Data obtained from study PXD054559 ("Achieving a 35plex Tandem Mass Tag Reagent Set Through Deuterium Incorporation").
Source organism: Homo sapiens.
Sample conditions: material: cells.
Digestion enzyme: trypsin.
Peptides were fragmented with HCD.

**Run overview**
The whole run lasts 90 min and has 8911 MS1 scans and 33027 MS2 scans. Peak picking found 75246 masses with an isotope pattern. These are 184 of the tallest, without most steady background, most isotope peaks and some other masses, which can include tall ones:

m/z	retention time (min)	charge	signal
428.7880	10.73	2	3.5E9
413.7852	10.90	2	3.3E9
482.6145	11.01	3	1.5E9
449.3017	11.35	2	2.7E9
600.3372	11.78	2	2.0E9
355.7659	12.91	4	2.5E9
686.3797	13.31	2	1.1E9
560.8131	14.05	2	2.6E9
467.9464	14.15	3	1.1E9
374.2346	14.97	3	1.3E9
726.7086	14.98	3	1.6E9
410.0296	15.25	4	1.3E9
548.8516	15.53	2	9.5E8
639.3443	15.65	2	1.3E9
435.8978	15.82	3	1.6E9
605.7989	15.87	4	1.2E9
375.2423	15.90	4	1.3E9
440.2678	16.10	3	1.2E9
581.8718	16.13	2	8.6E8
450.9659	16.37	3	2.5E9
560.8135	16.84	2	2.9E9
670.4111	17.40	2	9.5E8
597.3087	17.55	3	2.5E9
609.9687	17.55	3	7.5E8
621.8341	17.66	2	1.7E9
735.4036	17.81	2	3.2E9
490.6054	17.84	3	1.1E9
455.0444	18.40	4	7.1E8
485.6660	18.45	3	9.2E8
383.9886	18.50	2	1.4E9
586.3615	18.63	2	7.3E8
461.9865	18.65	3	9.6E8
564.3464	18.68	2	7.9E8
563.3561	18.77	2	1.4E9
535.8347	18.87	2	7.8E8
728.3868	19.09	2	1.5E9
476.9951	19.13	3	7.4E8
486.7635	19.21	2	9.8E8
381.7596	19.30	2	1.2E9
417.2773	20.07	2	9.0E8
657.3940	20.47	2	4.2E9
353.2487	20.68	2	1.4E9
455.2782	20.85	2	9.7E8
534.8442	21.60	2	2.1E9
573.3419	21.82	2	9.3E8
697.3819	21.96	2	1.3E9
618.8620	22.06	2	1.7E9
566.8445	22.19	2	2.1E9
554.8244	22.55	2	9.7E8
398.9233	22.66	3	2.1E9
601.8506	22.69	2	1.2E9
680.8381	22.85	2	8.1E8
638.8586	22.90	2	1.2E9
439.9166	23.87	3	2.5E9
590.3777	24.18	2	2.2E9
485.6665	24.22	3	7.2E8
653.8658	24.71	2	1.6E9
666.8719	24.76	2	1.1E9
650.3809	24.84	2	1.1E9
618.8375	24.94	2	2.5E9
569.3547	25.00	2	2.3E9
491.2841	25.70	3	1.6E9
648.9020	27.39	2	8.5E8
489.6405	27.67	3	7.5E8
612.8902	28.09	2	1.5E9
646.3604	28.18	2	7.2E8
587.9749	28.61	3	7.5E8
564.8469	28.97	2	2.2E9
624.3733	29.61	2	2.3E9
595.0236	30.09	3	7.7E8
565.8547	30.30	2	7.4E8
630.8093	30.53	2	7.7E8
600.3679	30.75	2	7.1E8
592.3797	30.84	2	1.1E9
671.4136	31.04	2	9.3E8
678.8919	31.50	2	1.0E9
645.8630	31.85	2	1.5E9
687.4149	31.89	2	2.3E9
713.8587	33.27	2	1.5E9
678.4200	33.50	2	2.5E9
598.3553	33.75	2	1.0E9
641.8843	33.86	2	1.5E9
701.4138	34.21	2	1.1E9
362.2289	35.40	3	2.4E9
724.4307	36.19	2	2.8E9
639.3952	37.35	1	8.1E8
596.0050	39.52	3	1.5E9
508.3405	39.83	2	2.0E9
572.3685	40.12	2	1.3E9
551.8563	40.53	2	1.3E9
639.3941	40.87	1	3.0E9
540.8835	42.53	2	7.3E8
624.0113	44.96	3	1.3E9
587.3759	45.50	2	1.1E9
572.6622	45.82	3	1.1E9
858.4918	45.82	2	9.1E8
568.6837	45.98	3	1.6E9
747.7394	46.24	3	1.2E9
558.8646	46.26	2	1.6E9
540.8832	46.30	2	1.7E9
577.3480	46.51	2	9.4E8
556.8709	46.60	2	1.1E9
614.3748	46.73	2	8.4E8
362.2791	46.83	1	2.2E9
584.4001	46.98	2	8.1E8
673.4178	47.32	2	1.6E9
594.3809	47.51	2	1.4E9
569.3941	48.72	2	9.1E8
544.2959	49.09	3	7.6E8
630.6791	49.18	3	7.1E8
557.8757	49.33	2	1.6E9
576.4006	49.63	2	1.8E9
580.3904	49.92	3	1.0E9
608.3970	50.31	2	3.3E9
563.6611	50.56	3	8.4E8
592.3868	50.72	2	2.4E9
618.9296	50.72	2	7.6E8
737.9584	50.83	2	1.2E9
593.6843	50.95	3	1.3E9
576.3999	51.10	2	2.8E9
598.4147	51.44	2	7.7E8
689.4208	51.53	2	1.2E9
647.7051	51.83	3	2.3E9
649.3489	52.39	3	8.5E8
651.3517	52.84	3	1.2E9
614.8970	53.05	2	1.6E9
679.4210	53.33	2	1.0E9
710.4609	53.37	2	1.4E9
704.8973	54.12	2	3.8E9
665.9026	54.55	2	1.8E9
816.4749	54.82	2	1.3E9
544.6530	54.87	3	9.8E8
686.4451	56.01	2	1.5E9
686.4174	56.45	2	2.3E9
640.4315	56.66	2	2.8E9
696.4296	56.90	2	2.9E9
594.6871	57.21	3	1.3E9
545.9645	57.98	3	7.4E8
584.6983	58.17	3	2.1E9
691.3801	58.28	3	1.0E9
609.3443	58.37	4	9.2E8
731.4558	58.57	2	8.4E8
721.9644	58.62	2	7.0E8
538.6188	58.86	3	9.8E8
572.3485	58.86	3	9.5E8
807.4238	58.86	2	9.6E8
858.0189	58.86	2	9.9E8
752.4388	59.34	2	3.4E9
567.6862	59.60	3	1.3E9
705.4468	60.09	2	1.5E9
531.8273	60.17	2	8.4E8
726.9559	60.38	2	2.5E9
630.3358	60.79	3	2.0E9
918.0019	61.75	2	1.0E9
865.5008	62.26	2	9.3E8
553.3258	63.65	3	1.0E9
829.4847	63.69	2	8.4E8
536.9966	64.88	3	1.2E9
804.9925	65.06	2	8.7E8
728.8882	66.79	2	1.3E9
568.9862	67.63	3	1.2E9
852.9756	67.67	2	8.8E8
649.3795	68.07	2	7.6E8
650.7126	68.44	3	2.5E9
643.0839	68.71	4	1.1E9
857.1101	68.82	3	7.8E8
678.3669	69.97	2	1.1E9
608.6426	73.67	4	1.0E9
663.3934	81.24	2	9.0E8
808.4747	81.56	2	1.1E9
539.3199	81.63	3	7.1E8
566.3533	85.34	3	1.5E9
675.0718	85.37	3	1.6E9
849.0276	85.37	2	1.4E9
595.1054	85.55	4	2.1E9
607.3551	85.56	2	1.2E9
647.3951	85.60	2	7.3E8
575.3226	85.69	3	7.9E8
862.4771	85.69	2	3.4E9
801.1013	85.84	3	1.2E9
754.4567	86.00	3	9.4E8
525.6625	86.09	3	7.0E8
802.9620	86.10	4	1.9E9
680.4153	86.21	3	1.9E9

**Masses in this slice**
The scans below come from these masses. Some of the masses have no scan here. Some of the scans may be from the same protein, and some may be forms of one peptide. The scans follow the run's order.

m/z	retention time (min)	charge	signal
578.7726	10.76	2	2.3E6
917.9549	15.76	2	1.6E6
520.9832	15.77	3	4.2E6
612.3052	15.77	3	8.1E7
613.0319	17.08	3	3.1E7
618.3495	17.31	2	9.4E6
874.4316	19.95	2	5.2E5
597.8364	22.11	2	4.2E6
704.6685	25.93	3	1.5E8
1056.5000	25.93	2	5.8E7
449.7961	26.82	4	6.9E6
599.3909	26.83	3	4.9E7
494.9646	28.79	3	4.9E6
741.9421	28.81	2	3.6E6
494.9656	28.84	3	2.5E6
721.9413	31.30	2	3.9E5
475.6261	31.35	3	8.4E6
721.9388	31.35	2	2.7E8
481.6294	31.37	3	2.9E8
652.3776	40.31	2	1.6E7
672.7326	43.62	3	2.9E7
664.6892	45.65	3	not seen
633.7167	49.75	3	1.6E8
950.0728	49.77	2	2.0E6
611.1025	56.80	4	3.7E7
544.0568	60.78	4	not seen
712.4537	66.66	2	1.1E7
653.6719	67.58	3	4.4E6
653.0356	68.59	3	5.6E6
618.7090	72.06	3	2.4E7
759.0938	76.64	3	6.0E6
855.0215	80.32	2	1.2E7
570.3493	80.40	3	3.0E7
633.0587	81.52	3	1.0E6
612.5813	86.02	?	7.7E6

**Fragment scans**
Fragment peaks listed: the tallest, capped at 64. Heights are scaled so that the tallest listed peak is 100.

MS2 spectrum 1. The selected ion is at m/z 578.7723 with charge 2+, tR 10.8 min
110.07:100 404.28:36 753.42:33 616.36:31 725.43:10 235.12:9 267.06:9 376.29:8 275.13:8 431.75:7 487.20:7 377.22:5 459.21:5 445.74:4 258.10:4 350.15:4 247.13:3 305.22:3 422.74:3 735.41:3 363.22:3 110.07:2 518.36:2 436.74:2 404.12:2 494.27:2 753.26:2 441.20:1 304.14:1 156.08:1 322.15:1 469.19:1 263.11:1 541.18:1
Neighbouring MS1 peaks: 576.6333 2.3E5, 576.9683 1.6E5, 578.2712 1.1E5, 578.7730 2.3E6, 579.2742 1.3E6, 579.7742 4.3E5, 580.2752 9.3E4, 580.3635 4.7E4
Assignment: [+304.2071]-VPDHHPC[+47.9847] (prob. 90%)
Source protein: T-complex protein 1 subunit beta (CCT2, P78371)
Matched peaks:
110.07	immonium H
235.12	int. HP
247.13	int. HH-CO
267.06	y2
275.13	int. HH
305.22	whole tag
350.15	int. PDH
376.29	a1
377.22	b4 2+
404.12	y3
404.28	b1
436.74	b5-H2O 2+
445.74	b5 2+
487.20	int. PDHH
494.27	b6 2+
541.18	y4
616.36	b3
725.43	a4
735.41	b4-H2O
753.26	y6
753.42	b4

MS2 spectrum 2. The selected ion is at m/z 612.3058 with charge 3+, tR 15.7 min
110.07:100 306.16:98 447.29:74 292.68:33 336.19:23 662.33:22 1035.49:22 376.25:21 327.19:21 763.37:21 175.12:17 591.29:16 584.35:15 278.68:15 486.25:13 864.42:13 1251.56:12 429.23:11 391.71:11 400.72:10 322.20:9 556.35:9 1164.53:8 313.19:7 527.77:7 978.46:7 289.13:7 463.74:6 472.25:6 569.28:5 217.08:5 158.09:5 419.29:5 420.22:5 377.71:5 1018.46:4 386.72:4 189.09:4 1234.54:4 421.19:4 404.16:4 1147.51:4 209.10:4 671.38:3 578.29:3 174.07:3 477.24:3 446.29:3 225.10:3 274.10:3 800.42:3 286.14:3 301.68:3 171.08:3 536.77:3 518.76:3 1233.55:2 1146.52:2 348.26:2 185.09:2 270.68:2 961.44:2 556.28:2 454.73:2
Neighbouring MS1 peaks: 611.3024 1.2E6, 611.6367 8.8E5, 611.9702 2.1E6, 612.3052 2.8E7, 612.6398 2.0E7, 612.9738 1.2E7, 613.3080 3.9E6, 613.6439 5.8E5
Assignment: [+304.2071]-AAHSEGNTTAGLDMR (prob. 99%)
Source protein: T-complex protein 1 subunit beta (CCT2, P78371)
Matched peaks:
110.07	immonium H
158.09	y1-NH3
175.12	y1
189.09	int. SE-CO
209.10	int. AH
217.08	int. SE
225.10	int. HS
274.10	int. SEG
286.14	int. GLD
289.13	y2-NH3
292.68	b3 2+
306.16	y2
327.19	b4-H2O 2+
336.19	b4 2+
348.26	a1
376.25	b1
391.71	b5-H2O 2+
400.72	b5 2+
404.16	y3-NH3
419.29	a2
420.22	b6-H2O 2+
421.19	y3
429.23	b6 2+
447.29	b2
477.24	b7-H2O 2+
486.25	b7 2+
527.77	b8-H2O 2+
536.77	b8 2+
556.35	a3
578.29	b9-H2O 2+
584.35	b3
591.29	y5
662.33	y6
671.38	b4
763.37	y7
800.42	b5
864.42	y8
961.44	y9-NH3
978.46	y9
1018.46	y10-NH3
1035.49	y10
1146.52	y11-H2O
1147.51	y11-NH3
1164.53	y11
1233.55	y12-H2O
1234.54	y12-NH3
1251.56	y12

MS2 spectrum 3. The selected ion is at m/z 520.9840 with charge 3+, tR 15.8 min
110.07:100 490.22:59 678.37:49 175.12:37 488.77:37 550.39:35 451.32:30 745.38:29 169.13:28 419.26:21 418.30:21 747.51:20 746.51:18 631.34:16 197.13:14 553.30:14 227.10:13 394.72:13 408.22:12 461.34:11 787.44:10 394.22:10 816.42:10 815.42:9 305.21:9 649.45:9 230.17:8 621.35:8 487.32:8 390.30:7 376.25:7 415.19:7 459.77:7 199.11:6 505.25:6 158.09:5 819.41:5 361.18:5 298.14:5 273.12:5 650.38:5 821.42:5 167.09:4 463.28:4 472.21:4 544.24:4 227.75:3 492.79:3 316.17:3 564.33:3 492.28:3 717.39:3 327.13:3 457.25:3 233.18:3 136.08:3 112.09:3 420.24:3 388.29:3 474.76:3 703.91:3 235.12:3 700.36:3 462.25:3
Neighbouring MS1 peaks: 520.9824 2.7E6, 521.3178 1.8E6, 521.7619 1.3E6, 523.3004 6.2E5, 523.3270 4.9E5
Assignment: [+304.2071]-ASTGGHPVVK[+304.2071] (prob. 99%)
Source protein: Nuclear factor of activated T-cells, cytoplasmic 3 (NFATC3, Q12968)
Matched peaks:
110.07	immonium H
305.21	whole tag
376.25	b1
408.22	b6 2+
451.32	y1
463.28	b2
550.39	y2
564.33	b3
621.35	b4
649.45	y3
650.38	a5
678.37	b5
746.51	y4

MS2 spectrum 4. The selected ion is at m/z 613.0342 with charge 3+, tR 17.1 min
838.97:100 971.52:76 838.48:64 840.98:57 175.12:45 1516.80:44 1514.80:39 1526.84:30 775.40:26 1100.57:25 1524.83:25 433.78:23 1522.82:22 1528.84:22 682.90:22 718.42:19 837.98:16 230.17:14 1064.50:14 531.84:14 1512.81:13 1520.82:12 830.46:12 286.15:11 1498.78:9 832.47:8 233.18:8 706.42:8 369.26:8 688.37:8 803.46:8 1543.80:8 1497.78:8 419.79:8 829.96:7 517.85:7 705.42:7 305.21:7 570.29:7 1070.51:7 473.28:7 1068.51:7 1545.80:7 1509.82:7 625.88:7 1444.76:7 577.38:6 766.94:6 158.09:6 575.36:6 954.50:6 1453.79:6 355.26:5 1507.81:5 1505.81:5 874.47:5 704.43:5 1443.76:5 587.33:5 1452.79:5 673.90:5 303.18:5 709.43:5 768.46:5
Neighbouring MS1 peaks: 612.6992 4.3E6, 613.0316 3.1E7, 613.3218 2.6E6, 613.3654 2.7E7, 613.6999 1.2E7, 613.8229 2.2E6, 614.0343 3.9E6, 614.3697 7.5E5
Assignment: [+304.2071]-K[+304.2071]EPVSTNAVQR (prob. 99%)
Source protein: Pseudouridylate synthase RPUSD4, mitochondrial (RPUSD4, Q96CM3)
Matched peaks:
158.09	y1-NH3
175.12	y1
286.15	y2-NH3
303.18	y2
305.21	whole tag
369.26	b1 2+
433.78	b2 2+
473.28	y4
531.84	b4 2+
570.29	y5-NH3
575.36	b5 2+
587.33	y5
625.88	b6 2+
673.90	b7-H2O 2+
682.90	b7 2+
688.37	y6
718.42	b8 2+
775.40	y7
874.47	y8
954.50	y9-NH3
971.52	y9
1100.57	y10

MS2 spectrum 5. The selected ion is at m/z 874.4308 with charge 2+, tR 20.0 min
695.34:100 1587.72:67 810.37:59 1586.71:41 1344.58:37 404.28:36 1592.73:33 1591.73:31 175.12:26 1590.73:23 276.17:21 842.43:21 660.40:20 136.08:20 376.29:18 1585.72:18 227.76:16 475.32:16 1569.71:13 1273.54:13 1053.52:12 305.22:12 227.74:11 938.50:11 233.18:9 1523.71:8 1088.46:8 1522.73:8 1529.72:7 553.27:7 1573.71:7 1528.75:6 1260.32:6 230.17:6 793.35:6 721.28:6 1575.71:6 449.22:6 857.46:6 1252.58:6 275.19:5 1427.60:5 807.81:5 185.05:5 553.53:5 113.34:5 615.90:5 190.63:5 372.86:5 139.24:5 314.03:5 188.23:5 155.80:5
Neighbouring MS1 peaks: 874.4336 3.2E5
Assignment: [+304.2071]-VAGQYDDAASYQR (prob. 99%)
Source protein: Glucose-6-phosphate 1-dehydrogenase (G6PD, P11413)
Matched peaks:
136.08	immonium Y
175.12	y1
305.22	whole tag
376.29	a1
404.28	b1
449.22	y3-NH3
475.32	b2
553.27	y4
660.40	b4
695.34	y6
793.35	y7-NH3
810.37	y7
938.50	b6
1053.52	b7
1088.46	y9
1273.54	y11
1344.58	y12

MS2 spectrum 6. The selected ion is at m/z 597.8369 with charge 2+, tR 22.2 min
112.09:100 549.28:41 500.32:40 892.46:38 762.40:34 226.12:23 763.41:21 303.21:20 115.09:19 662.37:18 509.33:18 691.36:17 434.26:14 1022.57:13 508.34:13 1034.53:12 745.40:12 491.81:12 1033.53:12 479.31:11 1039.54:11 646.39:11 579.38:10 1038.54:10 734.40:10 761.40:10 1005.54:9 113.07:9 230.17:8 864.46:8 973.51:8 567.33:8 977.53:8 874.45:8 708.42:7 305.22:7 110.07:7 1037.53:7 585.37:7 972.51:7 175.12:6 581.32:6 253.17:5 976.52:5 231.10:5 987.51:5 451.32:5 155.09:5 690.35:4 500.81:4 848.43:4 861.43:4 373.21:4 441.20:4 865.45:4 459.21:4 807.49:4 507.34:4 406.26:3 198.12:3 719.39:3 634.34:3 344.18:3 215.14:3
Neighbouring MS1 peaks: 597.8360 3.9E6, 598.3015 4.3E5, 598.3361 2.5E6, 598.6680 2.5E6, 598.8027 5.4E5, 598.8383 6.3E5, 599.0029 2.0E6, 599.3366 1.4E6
Assignment: unassigned

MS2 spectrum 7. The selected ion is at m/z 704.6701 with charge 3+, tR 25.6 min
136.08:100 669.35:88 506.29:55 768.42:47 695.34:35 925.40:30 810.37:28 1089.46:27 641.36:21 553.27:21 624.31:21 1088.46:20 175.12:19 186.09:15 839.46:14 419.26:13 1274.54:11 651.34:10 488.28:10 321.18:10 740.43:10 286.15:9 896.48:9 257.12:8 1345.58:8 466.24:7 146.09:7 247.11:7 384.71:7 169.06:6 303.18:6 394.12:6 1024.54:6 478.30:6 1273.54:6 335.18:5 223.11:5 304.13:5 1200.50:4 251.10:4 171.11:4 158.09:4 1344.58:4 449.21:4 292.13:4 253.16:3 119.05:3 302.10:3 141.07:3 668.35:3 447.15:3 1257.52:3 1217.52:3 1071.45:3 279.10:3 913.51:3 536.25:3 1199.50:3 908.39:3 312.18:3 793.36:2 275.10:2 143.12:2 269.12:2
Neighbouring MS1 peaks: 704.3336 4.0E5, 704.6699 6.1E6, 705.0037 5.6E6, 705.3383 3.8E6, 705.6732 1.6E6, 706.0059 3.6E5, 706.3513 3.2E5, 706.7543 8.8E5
Compared with scan 5, this peptide measures about 364.14 Da heavier. The peaks in common include scan 5's y1, y4, y6, y7, y9, y11 and y12. Shifted by that mass: scan 5's b1 to 768.42 (b4 here), b2 to 839.46 (b5 here), b4 to 1024.54 (b7 here).
Assignment: [+304.2071]-NSYVAGQYDDAASYQR (prob. 99%)
Source protein: Glucose-6-phosphate 1-dehydrogenase (G6PD, P11413)
Matched peaks:
136.08	immonium Y
143.12	int. VA-CO
158.09	y1-NH3
171.11	int. VA
175.12	y1
186.09	int. GQ
223.11	int. SY-CO
251.10	int. SY
257.12	int. AGQ
279.10	int. YD
286.15	y2-NH3
292.13	int. QY
302.10	int. DDA
303.18	y2
394.12	int. YDD
419.26	b1
449.21	y3-NH3
466.24	y3
478.30	a2
488.28	b2-H2O
506.29	b2
536.25	y4-NH3
553.27	y4
624.31	y5
641.36	a3
651.34	b3-H2O
669.35	b3
695.34	y6
740.43	a4
768.42	b4
810.37	y7
839.46	b5
896.48	b6
925.40	y8
1024.54	b7
1088.46	y9
1089.46	y9 M+1
1199.50	y10-NH3
1273.54	y11
1344.58	y12

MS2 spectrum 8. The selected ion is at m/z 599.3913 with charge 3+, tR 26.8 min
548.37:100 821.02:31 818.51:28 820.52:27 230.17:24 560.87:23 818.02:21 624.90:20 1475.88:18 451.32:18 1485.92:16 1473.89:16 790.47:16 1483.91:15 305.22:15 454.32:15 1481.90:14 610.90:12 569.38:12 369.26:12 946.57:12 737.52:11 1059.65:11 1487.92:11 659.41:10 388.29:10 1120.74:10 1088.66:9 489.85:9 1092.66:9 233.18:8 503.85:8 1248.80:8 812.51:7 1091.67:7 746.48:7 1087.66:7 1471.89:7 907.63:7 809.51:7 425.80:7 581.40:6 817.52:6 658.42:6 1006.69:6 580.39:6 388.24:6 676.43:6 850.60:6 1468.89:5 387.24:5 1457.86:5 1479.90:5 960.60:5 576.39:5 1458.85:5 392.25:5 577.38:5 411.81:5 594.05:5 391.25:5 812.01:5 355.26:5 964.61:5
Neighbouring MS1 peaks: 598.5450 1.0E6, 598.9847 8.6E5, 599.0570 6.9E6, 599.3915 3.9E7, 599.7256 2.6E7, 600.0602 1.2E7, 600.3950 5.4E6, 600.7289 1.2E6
Assignment: [+304.2071]-K[+304.2071]IGVNQPK[+304.2071] (prob. 99%)
Source protein: T-complex protein 1 subunit beta (CCT2, P78371)
Matched peaks:
305.22	whole tag
369.26	b1 2+
425.80	b2 2+
451.32	y1
454.32	b3 2+
503.85	b4 2+
548.37	y2
560.87	b5 2+
624.90	b6 2+
658.42	y3-H2O
659.41	y3-NH3
676.43	y3
737.52	b1
790.47	y4
850.60	b2
907.63	b3
946.57	y6
1006.69	b4
1059.65	y7
1120.74	b5
1248.80	b6

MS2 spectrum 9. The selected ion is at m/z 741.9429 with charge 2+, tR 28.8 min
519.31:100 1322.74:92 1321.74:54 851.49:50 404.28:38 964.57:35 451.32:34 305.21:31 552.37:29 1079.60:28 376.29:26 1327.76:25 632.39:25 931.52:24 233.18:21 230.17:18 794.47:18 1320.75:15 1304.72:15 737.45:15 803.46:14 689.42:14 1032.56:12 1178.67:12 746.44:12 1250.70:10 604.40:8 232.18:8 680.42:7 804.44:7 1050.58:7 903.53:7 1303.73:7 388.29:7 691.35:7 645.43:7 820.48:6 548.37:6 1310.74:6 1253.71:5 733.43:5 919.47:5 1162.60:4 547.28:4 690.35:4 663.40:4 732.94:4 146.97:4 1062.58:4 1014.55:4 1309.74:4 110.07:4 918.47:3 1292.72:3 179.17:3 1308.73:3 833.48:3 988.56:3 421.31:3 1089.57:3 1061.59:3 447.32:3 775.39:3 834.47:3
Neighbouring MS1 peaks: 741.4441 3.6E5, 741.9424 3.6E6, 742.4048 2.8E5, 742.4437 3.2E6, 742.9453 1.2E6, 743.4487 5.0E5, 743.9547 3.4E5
Assignment: [+304.2071]-VDIGGGQTK[+304.2071] (prob. 99%)
Source protein: Endoplasmic reticulum chaperone BiP (HSPA5, P11021)
Matched peaks:
305.21	whole tag
376.29	a1
404.28	b1
451.32	y1
519.31	b2
552.37	y2
604.40	a3
632.39	b3
663.40	y3-NH3
680.42	y3
689.42	b4
732.94	prec-H2O 2+
733.43	prec-NH3 2+
737.45	y4
746.44	b5
794.47	y5
803.46	b6
833.48	y6-H2O
834.47	y6-NH3
851.49	y6
903.53	a7
931.52	b7
964.57	y7
1014.55	b8-H2O
1032.56	b8
1061.59	y8-H2O
1062.58	y8-NH3
1079.60	y8

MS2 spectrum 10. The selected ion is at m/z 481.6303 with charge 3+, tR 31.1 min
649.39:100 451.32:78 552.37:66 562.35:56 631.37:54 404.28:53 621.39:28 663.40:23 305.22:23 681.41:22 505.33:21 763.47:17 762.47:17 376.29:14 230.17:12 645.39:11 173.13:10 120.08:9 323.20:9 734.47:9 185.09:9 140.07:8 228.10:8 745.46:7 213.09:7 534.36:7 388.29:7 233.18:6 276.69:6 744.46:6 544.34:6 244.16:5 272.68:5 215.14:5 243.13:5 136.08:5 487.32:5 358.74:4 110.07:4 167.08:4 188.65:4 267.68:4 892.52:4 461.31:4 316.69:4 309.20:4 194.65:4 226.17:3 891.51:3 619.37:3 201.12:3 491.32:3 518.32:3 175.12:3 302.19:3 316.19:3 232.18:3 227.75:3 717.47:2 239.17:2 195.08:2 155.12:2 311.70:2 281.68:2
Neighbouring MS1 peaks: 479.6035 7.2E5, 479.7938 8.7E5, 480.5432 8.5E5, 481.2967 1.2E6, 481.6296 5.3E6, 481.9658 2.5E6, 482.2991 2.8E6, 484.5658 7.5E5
Assignment: [+304.2071]-VTGSLETK[+304.2071] (prob. 99%)
Source protein: Non-selective voltage-gated ion channel VDAC1 (VDAC1, P21796)
Matched peaks:
173.13	int. SL-CO
201.12	int. SL
215.14	int. LE-CO
226.17	y1 2+
243.13	int. LE
267.68	y2-H2O 2+
276.69	y2 2+
305.22	whole tag
376.29	a1
404.28	b1
451.32	y1
487.32	b2-H2O
505.33	b2
534.36	a3
544.34	b3-H2O
552.37	y2
562.35	b3
621.39	a4
631.37	b4-H2O
649.39	b4
663.40	y3-H2O
681.41	y3
734.47	a5
744.46	b5-H2O
762.47	b5
891.51	b6

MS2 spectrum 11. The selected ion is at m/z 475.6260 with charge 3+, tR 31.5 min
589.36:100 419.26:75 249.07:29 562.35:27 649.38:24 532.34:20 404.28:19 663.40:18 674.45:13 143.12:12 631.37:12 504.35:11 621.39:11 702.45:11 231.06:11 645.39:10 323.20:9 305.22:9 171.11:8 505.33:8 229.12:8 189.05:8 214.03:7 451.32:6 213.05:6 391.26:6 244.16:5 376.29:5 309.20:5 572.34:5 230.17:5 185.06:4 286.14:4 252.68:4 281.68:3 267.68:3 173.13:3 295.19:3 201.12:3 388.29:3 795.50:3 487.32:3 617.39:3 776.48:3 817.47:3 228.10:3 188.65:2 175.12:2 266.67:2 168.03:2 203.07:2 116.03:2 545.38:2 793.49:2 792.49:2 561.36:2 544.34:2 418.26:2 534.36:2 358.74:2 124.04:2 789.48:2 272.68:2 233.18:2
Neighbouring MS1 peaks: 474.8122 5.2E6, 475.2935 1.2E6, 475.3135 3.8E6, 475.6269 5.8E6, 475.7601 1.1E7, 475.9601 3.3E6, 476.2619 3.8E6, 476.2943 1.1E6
Against scan 10, this peptide measures about 18.01 Da lighter. The peaks in common include scan 10's b1, b2, b3, b4 and y1. Moved by the same mass, divided by the ion's charge: that scan's y2 to 534.36, y2 2+ to 267.68, y3 to 663.40.
Assignment: [+304.2071]-VTGSLET[-18.0106]K[+304.2071] (prob. 85%) / [+304.2071]-VTGSLE[-18.0106]TK[+304.2071] (prob. 5%)
The site of the modification is ambiguous.
Source protein: Non-selective voltage-gated ion channel VDAC1 (VDAC1, P21796)
Matched peaks, assuming the first:
267.68	y2 2+
305.22	whole tag
323.20	y3-H2O 2+
376.29	a1
404.28	b1
451.32	y1
487.32	b2-H2O
505.33	b2
534.36	y2
544.34	b3-H2O
562.35	b3
621.39	a4
631.37	b4-H2O
645.39	y3-H2O
649.38	b4
663.40	y3
776.48	y4

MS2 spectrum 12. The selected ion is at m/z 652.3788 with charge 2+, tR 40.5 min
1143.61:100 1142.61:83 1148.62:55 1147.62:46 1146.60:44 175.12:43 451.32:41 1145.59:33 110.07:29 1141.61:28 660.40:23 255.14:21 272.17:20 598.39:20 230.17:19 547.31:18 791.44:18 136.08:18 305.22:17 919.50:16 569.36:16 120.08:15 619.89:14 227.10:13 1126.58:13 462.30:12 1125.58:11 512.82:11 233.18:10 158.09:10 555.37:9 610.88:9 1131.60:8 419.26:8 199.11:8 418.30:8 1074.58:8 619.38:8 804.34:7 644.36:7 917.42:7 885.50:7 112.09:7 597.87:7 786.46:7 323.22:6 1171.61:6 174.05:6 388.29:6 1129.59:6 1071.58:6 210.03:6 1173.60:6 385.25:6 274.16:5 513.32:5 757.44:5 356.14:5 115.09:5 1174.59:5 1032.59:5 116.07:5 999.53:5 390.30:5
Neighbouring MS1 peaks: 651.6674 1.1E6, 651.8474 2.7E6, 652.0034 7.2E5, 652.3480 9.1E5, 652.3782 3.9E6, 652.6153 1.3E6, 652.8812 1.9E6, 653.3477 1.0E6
Assignment: [+304.2071]-NQLMQLPR (prob. 99%)
Source protein: E3 ubiquitin-protein ligase LRSAM1 (LRSAM1, Q6UWE0)
Matched peaks:
112.09	immonium R-NH3
158.09	y1-NH3
175.12	y1
255.14	y2-NH3
272.17	y2
305.22	whole tag
385.25	y3
419.26	b1
513.32	y4
547.31	b2
644.36	y5
660.40	b3
757.44	y6
791.44	b4
885.50	y7
919.50	b5
1032.59	b6

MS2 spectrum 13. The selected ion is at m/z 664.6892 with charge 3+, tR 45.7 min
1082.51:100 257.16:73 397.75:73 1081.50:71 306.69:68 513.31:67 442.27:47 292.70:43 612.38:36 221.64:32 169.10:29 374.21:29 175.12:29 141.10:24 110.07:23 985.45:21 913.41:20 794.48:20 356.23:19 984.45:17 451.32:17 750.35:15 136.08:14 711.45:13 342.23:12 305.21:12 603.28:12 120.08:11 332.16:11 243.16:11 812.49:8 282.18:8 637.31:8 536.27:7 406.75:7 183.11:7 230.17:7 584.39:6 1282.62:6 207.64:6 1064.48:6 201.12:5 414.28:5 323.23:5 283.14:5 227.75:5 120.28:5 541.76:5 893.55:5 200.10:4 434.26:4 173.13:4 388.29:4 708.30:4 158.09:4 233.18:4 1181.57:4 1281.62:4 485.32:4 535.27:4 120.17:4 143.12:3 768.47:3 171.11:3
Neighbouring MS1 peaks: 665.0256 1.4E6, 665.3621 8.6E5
Assignment: [+304.2071]-HAVVTVPAYFNDAQR (prob. 99%)
Source protein: Endoplasmic reticulum chaperone BiP (HSPA5, P11021)
Matched peaks:
110.07	immonium H
120.08	immonium F
136.08	immonium Y
141.10	int. PA-CO
143.12	int. AV-CO
158.09	y1-NH3
169.10	int. PA
171.11	int. AV
173.13	int. VT-CO
175.12	y1
183.11	int. VT-H2O
200.10	int. AQ
201.12	int. VT
221.64	b1 2+
257.16	b2 2+
305.21	whole tag
306.69	b3 2+
332.16	int. PAY
356.23	b4 2+
374.21	y3
397.75	b5-H2O 2+
406.75	b5 2+
414.28	a1
442.27	b1
485.32	a2
513.31	b2
584.39	a3
603.28	y5
612.38	b3
708.30	int. PAYFND
711.45	b4
750.35	y6
794.48	b5-H2O
812.49	b5
893.55	b6-H2O
913.41	y7
984.45	y8
985.45	y8 M+1
1064.48	y9-NH3
1081.50	y9
1281.62	y11

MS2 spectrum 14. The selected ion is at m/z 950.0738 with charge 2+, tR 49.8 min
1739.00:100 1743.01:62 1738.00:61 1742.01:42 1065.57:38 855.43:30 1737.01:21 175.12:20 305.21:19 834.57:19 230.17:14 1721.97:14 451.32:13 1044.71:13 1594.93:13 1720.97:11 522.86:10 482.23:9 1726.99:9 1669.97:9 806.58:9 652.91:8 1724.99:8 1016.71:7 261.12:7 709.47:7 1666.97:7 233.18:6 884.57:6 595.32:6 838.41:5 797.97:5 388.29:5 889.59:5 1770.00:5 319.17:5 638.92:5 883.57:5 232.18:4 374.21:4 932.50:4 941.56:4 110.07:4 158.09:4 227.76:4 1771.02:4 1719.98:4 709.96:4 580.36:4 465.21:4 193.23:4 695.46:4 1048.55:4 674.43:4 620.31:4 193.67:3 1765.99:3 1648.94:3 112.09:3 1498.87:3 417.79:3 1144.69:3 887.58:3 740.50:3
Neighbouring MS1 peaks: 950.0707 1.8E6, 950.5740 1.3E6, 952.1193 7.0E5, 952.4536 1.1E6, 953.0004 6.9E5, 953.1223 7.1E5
Assignment: [+304.2071]-PK[+304.2071]PIPYIYGSR (prob. 99%)
Source protein: Glucose-6-phosphate 1-dehydrogenase (G6PD, P11413)
Matched peaks:
112.09	immonium R-NH3
158.09	y1-NH3
175.12	y1
305.21	whole tag
319.17	y3
374.21	int. IPY
465.21	y4-NH3
482.23	y4
595.32	y5
652.91	b6 2+
740.50	int. K[+304.2071]PIP
806.58	a2
834.57	b2
838.41	y7-NH3
855.43	y7
941.56	prec-NH3 2+
1016.71	a4
1044.71	b4
1048.55	y9-NH3
1065.57	y9

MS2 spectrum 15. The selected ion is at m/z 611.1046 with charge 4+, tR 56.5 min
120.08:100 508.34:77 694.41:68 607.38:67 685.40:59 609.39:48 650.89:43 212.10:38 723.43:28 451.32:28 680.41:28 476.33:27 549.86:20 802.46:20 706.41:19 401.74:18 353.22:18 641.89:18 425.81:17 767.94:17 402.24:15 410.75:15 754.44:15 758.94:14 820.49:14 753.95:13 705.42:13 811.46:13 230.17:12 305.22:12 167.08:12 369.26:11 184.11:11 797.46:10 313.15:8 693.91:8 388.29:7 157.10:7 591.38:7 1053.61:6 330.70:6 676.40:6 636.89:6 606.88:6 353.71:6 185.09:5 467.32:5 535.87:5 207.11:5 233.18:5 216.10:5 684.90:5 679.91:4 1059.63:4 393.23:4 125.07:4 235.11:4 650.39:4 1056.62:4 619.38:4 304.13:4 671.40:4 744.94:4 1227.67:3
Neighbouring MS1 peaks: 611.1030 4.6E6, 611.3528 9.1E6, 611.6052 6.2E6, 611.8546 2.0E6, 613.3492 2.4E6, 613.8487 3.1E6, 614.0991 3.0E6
Assignment: [+304.2071]-K[+304.2071]LTFDSSFSPNTGK[+304.2071] (prob. 99%)
Source protein: Non-selective voltage-gated ion channel VDAC1 (VDAC1, P21796)
Matched peaks:
120.08	immonium F
157.10	int. SP-CO
167.08	int. SP-H2O
184.11	int. PN-CO
185.09	int. SP
207.11	int. SF-CO
212.10	int. PN
216.10	int. NT
235.11	int. SF
305.22	whole tag
313.15	int. PNT
353.22	y4-H2O 2+
353.71	y4-NH3 2+
369.26	b1 2+
401.74	y5-H2O 2+
402.24	y5-NH3 2+
410.75	y5 2+
425.81	b2 2+
451.32	y1
467.32	b3-H2O 2+
476.33	b3 2+
508.34	y2
549.86	b4 2+
591.38	y3-H2O
607.38	b5 2+
609.39	y3
641.89	b6-H2O 2+
650.89	b6 2+
685.40	b7-H2O 2+
694.41	b7 2+
705.42	y4-H2O
706.41	y4-NH3
723.43	y4
758.94	b8-H2O 2+
767.94	b8 2+
802.46	b9-H2O 2+
811.46	b9 2+
820.49	y5

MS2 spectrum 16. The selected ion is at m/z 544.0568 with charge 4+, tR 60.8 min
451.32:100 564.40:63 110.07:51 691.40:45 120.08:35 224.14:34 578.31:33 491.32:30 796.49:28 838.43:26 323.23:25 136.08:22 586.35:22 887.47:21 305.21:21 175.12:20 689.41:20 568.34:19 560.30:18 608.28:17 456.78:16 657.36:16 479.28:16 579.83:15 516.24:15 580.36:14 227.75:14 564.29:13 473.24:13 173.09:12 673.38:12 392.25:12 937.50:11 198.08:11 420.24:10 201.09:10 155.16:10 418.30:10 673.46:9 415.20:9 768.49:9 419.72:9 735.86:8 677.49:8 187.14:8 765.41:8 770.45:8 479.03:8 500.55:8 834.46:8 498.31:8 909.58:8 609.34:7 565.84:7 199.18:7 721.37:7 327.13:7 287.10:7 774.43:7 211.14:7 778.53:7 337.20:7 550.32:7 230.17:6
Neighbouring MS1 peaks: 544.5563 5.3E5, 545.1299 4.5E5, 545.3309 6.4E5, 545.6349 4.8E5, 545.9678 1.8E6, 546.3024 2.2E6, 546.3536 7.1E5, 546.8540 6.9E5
Assignment: [+304.2071]-DASLM[+15.9949]VTNDGATILK[+304.2071] (prob. 99%)
Source protein: T-complex protein 1 subunit beta (CCT2, P78371)
Matched peaks:
287.10	int. NDG
305.21	whole tag
392.25	a1
420.24	b1
451.32	y1
550.32	a3
560.30	b3-H2O
564.40	y2
568.34	y8 2+
578.31	b3
673.38	b4-H2O
677.49	y3
691.40	b4
774.43	b5-CH4SO
778.53	y4
838.43	b5
937.50	b6

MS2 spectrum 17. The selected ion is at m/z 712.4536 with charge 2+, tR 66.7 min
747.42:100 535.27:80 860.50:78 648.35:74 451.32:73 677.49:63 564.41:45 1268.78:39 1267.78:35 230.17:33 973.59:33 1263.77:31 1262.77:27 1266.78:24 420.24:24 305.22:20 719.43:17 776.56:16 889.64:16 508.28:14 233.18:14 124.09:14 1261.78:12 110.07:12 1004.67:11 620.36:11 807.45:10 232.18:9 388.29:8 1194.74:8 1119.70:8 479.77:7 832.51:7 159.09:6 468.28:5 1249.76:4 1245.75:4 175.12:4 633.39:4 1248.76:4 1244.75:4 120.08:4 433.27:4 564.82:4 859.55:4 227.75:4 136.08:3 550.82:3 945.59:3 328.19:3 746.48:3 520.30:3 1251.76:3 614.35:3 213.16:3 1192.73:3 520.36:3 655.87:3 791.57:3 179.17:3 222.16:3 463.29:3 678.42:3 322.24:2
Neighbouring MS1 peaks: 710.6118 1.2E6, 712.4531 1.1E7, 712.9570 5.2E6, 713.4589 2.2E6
Assignment: [+304.2071]-DDLVLLK[+304.2071] (prob. 99%)
Source protein: Syntaxin-17 (STX17, P56962)
Matched peaks:
213.16	int. LV
305.22	whole tag
328.19	int. DLV
420.24	b1
451.32	y1
535.27	b2
564.41	y2
620.36	a3
648.35	b3
677.49	y3
719.43	a4
747.42	b4
776.56	y4
832.51	a5
860.50	b5
889.64	y5
945.59	a6
973.59	b6
1004.67	y6

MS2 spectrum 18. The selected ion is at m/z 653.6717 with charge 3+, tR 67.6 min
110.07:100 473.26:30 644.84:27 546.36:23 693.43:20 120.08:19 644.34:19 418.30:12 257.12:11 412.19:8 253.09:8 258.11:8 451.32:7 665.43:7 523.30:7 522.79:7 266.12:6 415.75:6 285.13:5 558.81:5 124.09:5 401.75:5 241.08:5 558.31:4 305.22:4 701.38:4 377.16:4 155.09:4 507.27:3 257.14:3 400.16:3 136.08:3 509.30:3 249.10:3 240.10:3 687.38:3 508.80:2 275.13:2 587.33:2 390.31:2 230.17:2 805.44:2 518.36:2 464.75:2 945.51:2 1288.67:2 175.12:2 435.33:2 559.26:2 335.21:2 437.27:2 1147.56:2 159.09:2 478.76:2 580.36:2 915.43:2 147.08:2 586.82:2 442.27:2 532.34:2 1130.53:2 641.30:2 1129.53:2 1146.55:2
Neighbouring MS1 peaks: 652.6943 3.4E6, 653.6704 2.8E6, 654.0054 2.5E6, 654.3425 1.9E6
Assignment: [+304.2071]-LQFHDVAGDIFHQQ (prob. 99%)
Source protein: Glucose-6-phosphate 1-dehydrogenase (G6PD, P11413)
Matched peaks:
110.07	immonium H
120.08	immonium F
147.08	y1
253.09	int. HD
257.12	y2-H2O
257.14	int. FH-CO
258.11	y2-NH3
266.12	int. HQ
275.13	y2
285.13	int. FH
305.22	whole tag
390.31	a1
400.16	int. FHD
412.19	y3
415.75	b4 2+
418.30	b1
473.26	b5 2+
518.36	a2
522.79	b6 2+
523.30	b6 2+ M+1
546.36	b2
558.31	b7 2+
558.81	b7 2+ M+1
559.26	y4
586.82	b8 2+
587.33	b8 2+ M+1
644.34	b9 2+
644.84	b9 2+ M+1
665.43	a3
693.43	b3
915.43	y8
945.51	b5
1129.53	y10
1130.53	y10 M+1

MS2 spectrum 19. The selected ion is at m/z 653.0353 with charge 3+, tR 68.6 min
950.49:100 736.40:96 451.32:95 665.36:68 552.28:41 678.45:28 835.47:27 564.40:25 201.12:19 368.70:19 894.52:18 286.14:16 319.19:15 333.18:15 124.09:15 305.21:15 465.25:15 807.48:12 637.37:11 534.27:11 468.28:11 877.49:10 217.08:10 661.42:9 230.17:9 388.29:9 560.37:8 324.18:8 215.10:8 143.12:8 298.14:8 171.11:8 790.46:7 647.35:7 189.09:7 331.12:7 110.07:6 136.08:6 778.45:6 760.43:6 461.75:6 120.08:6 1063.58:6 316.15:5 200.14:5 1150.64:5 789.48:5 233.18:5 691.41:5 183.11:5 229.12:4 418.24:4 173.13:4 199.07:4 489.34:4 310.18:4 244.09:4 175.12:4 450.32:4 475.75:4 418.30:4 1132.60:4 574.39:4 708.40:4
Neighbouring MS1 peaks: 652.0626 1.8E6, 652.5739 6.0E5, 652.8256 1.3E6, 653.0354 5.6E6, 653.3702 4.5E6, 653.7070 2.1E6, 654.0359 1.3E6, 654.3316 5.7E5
Assignment: [+304.2071]-C[+57.0215]SIAVDISENLK[+304.2071] (prob. 99%)
Source protein: Ribonuclease P protein subunit p38 (RPP38, P78345)
Matched peaks:
143.12	int. AV-CO
171.11	int. AV
173.13	int. SI-CO
183.11	int. SI-H2O
189.09	int. SE-CO
199.07	int. SE-H2O
201.12	int. SI
215.10	int. VD
217.08	int. SE
229.12	int. DI
244.09	int. EN
286.14	int. AVD
298.14	int. DIS-H2O
305.21	whole tag
316.15	int. DIS
331.12	int. SEN
451.32	y1
465.25	b1
534.27	b2-H2O
552.28	b2
564.40	y2
637.37	a3
661.42	y3-NH3
665.36	b3
678.45	y3
708.40	a4
736.40	b4
789.48	y4-H2O
790.46	y4-NH3
807.48	y4
835.47	b5
877.49	y5-NH3
894.52	y5
950.49	b6
1063.58	b7
1132.60	b8-H2O

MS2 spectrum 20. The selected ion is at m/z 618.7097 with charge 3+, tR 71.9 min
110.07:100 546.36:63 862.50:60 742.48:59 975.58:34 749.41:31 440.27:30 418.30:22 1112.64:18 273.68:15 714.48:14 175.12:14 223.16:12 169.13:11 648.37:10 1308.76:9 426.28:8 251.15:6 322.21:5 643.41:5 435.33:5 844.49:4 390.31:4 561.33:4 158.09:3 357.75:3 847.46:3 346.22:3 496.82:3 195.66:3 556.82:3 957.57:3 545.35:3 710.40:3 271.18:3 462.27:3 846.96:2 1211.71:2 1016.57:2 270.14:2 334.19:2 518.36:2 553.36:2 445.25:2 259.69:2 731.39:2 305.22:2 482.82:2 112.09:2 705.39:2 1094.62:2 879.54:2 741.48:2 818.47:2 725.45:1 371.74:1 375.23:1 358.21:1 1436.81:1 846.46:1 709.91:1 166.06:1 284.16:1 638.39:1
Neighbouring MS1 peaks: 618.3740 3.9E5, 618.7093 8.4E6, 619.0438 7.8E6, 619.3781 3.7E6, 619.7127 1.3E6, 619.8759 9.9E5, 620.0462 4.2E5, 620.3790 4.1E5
Assignment: [+304.2071]-IQPVHILTSVSSLR (prob. 99%)
Source protein: Histone-lysine N-methyltransferase EZH2 (EZH2, Q15910)
Matched peaks:
110.07	immonium H
112.09	immonium R-NH3
158.09	y1-NH3
175.12	y1
223.16	int. HI-CO
251.15	int. HI
271.18	y2-NH3
305.22	whole tag
334.19	int. PVH
358.21	y3-NH3
375.23	y3
390.31	a1
418.30	b1
440.27	b5 2+
445.25	y4-NH3
462.27	y4
496.82	b6 2+
518.36	a2
546.36	b2
553.36	b7 2+
556.82	y10 2+
561.33	y5
638.39	b9-H2O 2+
643.41	b3
648.37	y6
709.91	y13-H2O 2+
710.40	y13-NH3 2+
714.48	a4
725.45	b4-NH3
731.39	y7-H2O
742.48	b4
749.41	y7
844.49	y8-H2O
862.50	y8
879.54	b5
957.57	y9-H2O
975.58	y9
1094.62	y10-H2O
1112.64	y10
1211.71	y11
1308.76	y12
1436.81	y13

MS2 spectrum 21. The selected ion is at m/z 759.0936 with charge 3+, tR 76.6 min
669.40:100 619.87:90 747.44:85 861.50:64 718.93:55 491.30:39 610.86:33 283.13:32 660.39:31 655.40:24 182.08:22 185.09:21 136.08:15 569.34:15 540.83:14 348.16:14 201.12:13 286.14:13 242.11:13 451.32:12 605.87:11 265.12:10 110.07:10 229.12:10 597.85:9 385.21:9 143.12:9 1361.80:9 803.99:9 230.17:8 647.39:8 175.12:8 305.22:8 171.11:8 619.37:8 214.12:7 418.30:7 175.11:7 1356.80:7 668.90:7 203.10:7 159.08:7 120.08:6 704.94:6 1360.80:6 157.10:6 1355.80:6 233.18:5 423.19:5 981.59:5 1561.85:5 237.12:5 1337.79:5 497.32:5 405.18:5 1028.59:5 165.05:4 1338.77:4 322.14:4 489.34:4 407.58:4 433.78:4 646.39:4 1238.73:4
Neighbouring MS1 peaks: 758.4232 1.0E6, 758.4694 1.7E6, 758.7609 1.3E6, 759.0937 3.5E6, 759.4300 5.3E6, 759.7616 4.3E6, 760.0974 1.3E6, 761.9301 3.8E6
Assignment: [+304.2071]-K[+304.2071]EDVGTVVGIDLGTTY (prob. 99%)
Source protein: Endoplasmic reticulum chaperone BiP (HSPA5, P11021)
Matched peaks:
136.08	immonium Y
143.12	int. GI-CO
157.10	int. VG
159.08	int. GT
171.11	int. GI
175.11	int. TT-CO
182.08	y1
185.09	int. TT-H2O
201.12	int. TV
203.10	int. TT
229.12	int. ID
265.12	y2-H2O
283.13	y2
286.14	int. GID
305.22	whole tag
385.21	int. VGID
423.19	y4-H2O
433.78	b2 2+
491.30	b3 2+
540.83	b4 2+
569.34	b5 2+
610.86	b6-H2O 2+
619.87	b6 2+
660.39	b7-H2O 2+
669.40	b7 2+
718.93	b8 2+
747.44	b9 2+
803.99	b10 2+
861.50	b11 2+
981.59	b3
1238.73	b6
1337.79	b7

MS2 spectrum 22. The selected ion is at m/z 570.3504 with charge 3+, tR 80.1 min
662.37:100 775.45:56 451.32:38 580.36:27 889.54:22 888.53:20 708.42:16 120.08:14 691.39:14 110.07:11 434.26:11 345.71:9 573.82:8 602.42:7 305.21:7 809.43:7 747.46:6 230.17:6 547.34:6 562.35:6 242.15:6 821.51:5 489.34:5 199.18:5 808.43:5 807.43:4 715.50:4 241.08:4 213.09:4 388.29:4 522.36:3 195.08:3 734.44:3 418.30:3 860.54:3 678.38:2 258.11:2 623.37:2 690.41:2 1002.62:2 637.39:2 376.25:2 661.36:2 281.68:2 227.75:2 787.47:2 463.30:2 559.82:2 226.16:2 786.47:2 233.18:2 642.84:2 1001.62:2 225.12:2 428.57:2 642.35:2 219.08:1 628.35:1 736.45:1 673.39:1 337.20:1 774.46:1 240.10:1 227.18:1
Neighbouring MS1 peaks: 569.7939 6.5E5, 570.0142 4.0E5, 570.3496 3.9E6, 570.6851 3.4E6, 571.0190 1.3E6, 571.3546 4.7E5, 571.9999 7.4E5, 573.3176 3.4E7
Assignment: [+304.2071]-ELDILLQEK[+304.2071] (prob. 99%)
Source protein: ATP-dependent DNA/RNA helicase DHX36 (DHX36, Q9H2U1)
Matched peaks:
199.18	int. IL-CO
226.16	y1 2+
227.18	int. IL
240.10	int. QE-H2O
242.15	int. LQ
258.11	int. QE
281.68	y2-H2O 2+
305.21	whole tag
345.71	y3-H2O 2+
434.26	b1
451.32	y1
547.34	b2
562.35	y2-H2O
580.36	y2
662.37	b3
690.41	y3-H2O
691.39	y3-NH3
708.42	y3
747.46	a4
775.45	b4
821.51	y4
860.54	a5
888.53	b5
889.54	b5 M+1
1001.62	b6

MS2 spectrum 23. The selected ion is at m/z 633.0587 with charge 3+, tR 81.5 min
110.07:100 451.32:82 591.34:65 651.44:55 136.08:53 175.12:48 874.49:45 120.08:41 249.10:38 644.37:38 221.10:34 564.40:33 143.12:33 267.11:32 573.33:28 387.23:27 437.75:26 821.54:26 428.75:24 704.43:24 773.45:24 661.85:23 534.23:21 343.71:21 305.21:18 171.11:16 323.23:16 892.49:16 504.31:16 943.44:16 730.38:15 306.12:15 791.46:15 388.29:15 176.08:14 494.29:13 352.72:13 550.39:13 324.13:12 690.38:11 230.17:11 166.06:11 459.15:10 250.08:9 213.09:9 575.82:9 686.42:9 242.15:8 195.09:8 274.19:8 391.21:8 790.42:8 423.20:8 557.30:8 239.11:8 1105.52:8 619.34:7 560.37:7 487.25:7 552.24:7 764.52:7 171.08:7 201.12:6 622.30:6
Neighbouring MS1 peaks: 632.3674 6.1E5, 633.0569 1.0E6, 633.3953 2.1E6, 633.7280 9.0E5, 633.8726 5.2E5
Assignment: [+304.2071]-AGASISTLAGLSLK[+304.2071] (prob. 99%)
Source protein: Dynactin subunit 4 (DCTN4, Q9UJW0)
Matched peaks:
242.15	int. LAG
305.21	whole tag
451.32	y1
504.31	b3
564.40	y2
573.33	b4-H2O
591.34	b4
651.44	y3
686.42	b5-H2O
704.43	b5
764.52	y4
773.45	b6-H2O
791.46	b6
821.54	y5
874.49	b7-H2O

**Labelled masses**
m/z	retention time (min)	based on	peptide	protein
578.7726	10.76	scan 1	[+304.2071]-VPDHHPC[+47.9847]	CCT2
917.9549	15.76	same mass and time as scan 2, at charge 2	[+304.2071]-AAHSEGNTTAGLDMR	CCT2
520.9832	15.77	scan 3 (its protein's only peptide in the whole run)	[+304.2071]-ASTGGHPVVK[+304.2071]	NFATC3 (rests on one peptide)
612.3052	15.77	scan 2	[+304.2071]-AAHSEGNTTAGLDMR	CCT2
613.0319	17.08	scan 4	[+304.2071]-K[+304.2071]EPVSTNAVQR	RPUSD4
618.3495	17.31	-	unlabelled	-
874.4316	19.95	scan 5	[+304.2071]-VAGQYDDAASYQR	G6PD
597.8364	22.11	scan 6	unlabelled	-
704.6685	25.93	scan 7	[+304.2071]-NSYVAGQYDDAASYQR	G6PD
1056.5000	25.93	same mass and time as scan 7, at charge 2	[+304.2071]-NSYVAGQYDDAASYQR	G6PD
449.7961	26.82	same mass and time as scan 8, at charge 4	[+304.2071]-K[+304.2071]IGVNQPK[+304.2071]	CCT2
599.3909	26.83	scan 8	[+304.2071]-K[+304.2071]IGVNQPK[+304.2071]	CCT2
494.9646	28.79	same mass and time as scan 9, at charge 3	[+304.2071]-VDIGGGQTK[+304.2071]	HSPA5
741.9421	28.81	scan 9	[+304.2071]-VDIGGGQTK[+304.2071]	HSPA5
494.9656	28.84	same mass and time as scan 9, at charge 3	[+304.2071]-VDIGGGQTK[+304.2071]	HSPA5
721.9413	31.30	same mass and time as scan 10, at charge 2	[+304.2071]-VTGSLETK[+304.2071]	VDAC1
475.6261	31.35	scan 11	[+304.2071]-VTGSLET[-18.0106]K[+304.2071] (site uncertain)	VDAC1
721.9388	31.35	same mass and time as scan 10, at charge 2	[+304.2071]-VTGSLETK[+304.2071]	VDAC1
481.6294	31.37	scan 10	[+304.2071]-VTGSLETK[+304.2071]	VDAC1
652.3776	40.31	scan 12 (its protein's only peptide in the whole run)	[+304.2071]-NQLMQLPR	LRSAM1 (rests on one peptide)
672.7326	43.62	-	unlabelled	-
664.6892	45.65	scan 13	[+304.2071]-HAVVTVPAYFNDAQR	HSPA5
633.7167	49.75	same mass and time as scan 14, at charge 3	[+304.2071]-PK[+304.2071]PIPYIYGSR	G6PD
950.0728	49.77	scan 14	[+304.2071]-PK[+304.2071]PIPYIYGSR	G6PD
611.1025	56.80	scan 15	[+304.2071]-K[+304.2071]LTFDSSFSPNTGK[+304.2071]	VDAC1
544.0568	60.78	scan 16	[+304.2071]-DASLM[+15.9949]VTNDGATILK[+304.2071]	CCT2
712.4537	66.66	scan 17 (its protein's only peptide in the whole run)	[+304.2071]-DDLVLLK[+304.2071]	STX17 (rests on one peptide)
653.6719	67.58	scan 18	[+304.2071]-LQFHDVAGDIFHQQ	G6PD
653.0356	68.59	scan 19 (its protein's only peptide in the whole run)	[+304.2071]-C[+57.0215]SIAVDISENLK[+304.2071]	RPP38 (rests on one peptide)
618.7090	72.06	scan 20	[+304.2071]-IQPVHILTSVSSLR	EZH2
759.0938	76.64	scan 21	[+304.2071]-K[+304.2071]EDVGTVVGIDLGTTY	HSPA5
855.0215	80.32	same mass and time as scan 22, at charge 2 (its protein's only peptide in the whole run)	[+304.2071]-ELDILLQEK[+304.2071]	DHX36 (rests on one peptide)
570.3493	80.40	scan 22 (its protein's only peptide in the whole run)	[+304.2071]-ELDILLQEK[+304.2071]	DHX36 (rests on one peptide)
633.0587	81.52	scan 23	[+304.2071]-AGASISTLAGLSLK[+304.2071]	DCTN4
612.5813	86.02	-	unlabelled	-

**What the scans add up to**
- Scans 1, 2, 8 and 16: 4 peptides of T-complex protein 1 subunit beta (CCT2, P78371). These scans cover residues 58-72, 223-230, 467-481 and 529-535 of its 535 residues.
- Scans 5, 7, 14 and 18: 4 peptides of Glucose-6-phosphate 1-dehydrogenase (G6PD, P11413). These scans cover residues 105-120, 371-384 and 477-487 of its 515 residues.
- Scans 9, 13 and 21: 3 peptides of Endoplasmic reticulum chaperone BiP (HSPA5, P11021). These scans cover residues 24-39, 130-138 and 167-181 of its 654 residues.
- Scans 10, 11 and 15: 2 peptides of Non-selective voltage-gated ion channel VDAC1 (VDAC1, P21796). These scans cover residues 54-61 and 96-109 of its 283 residues.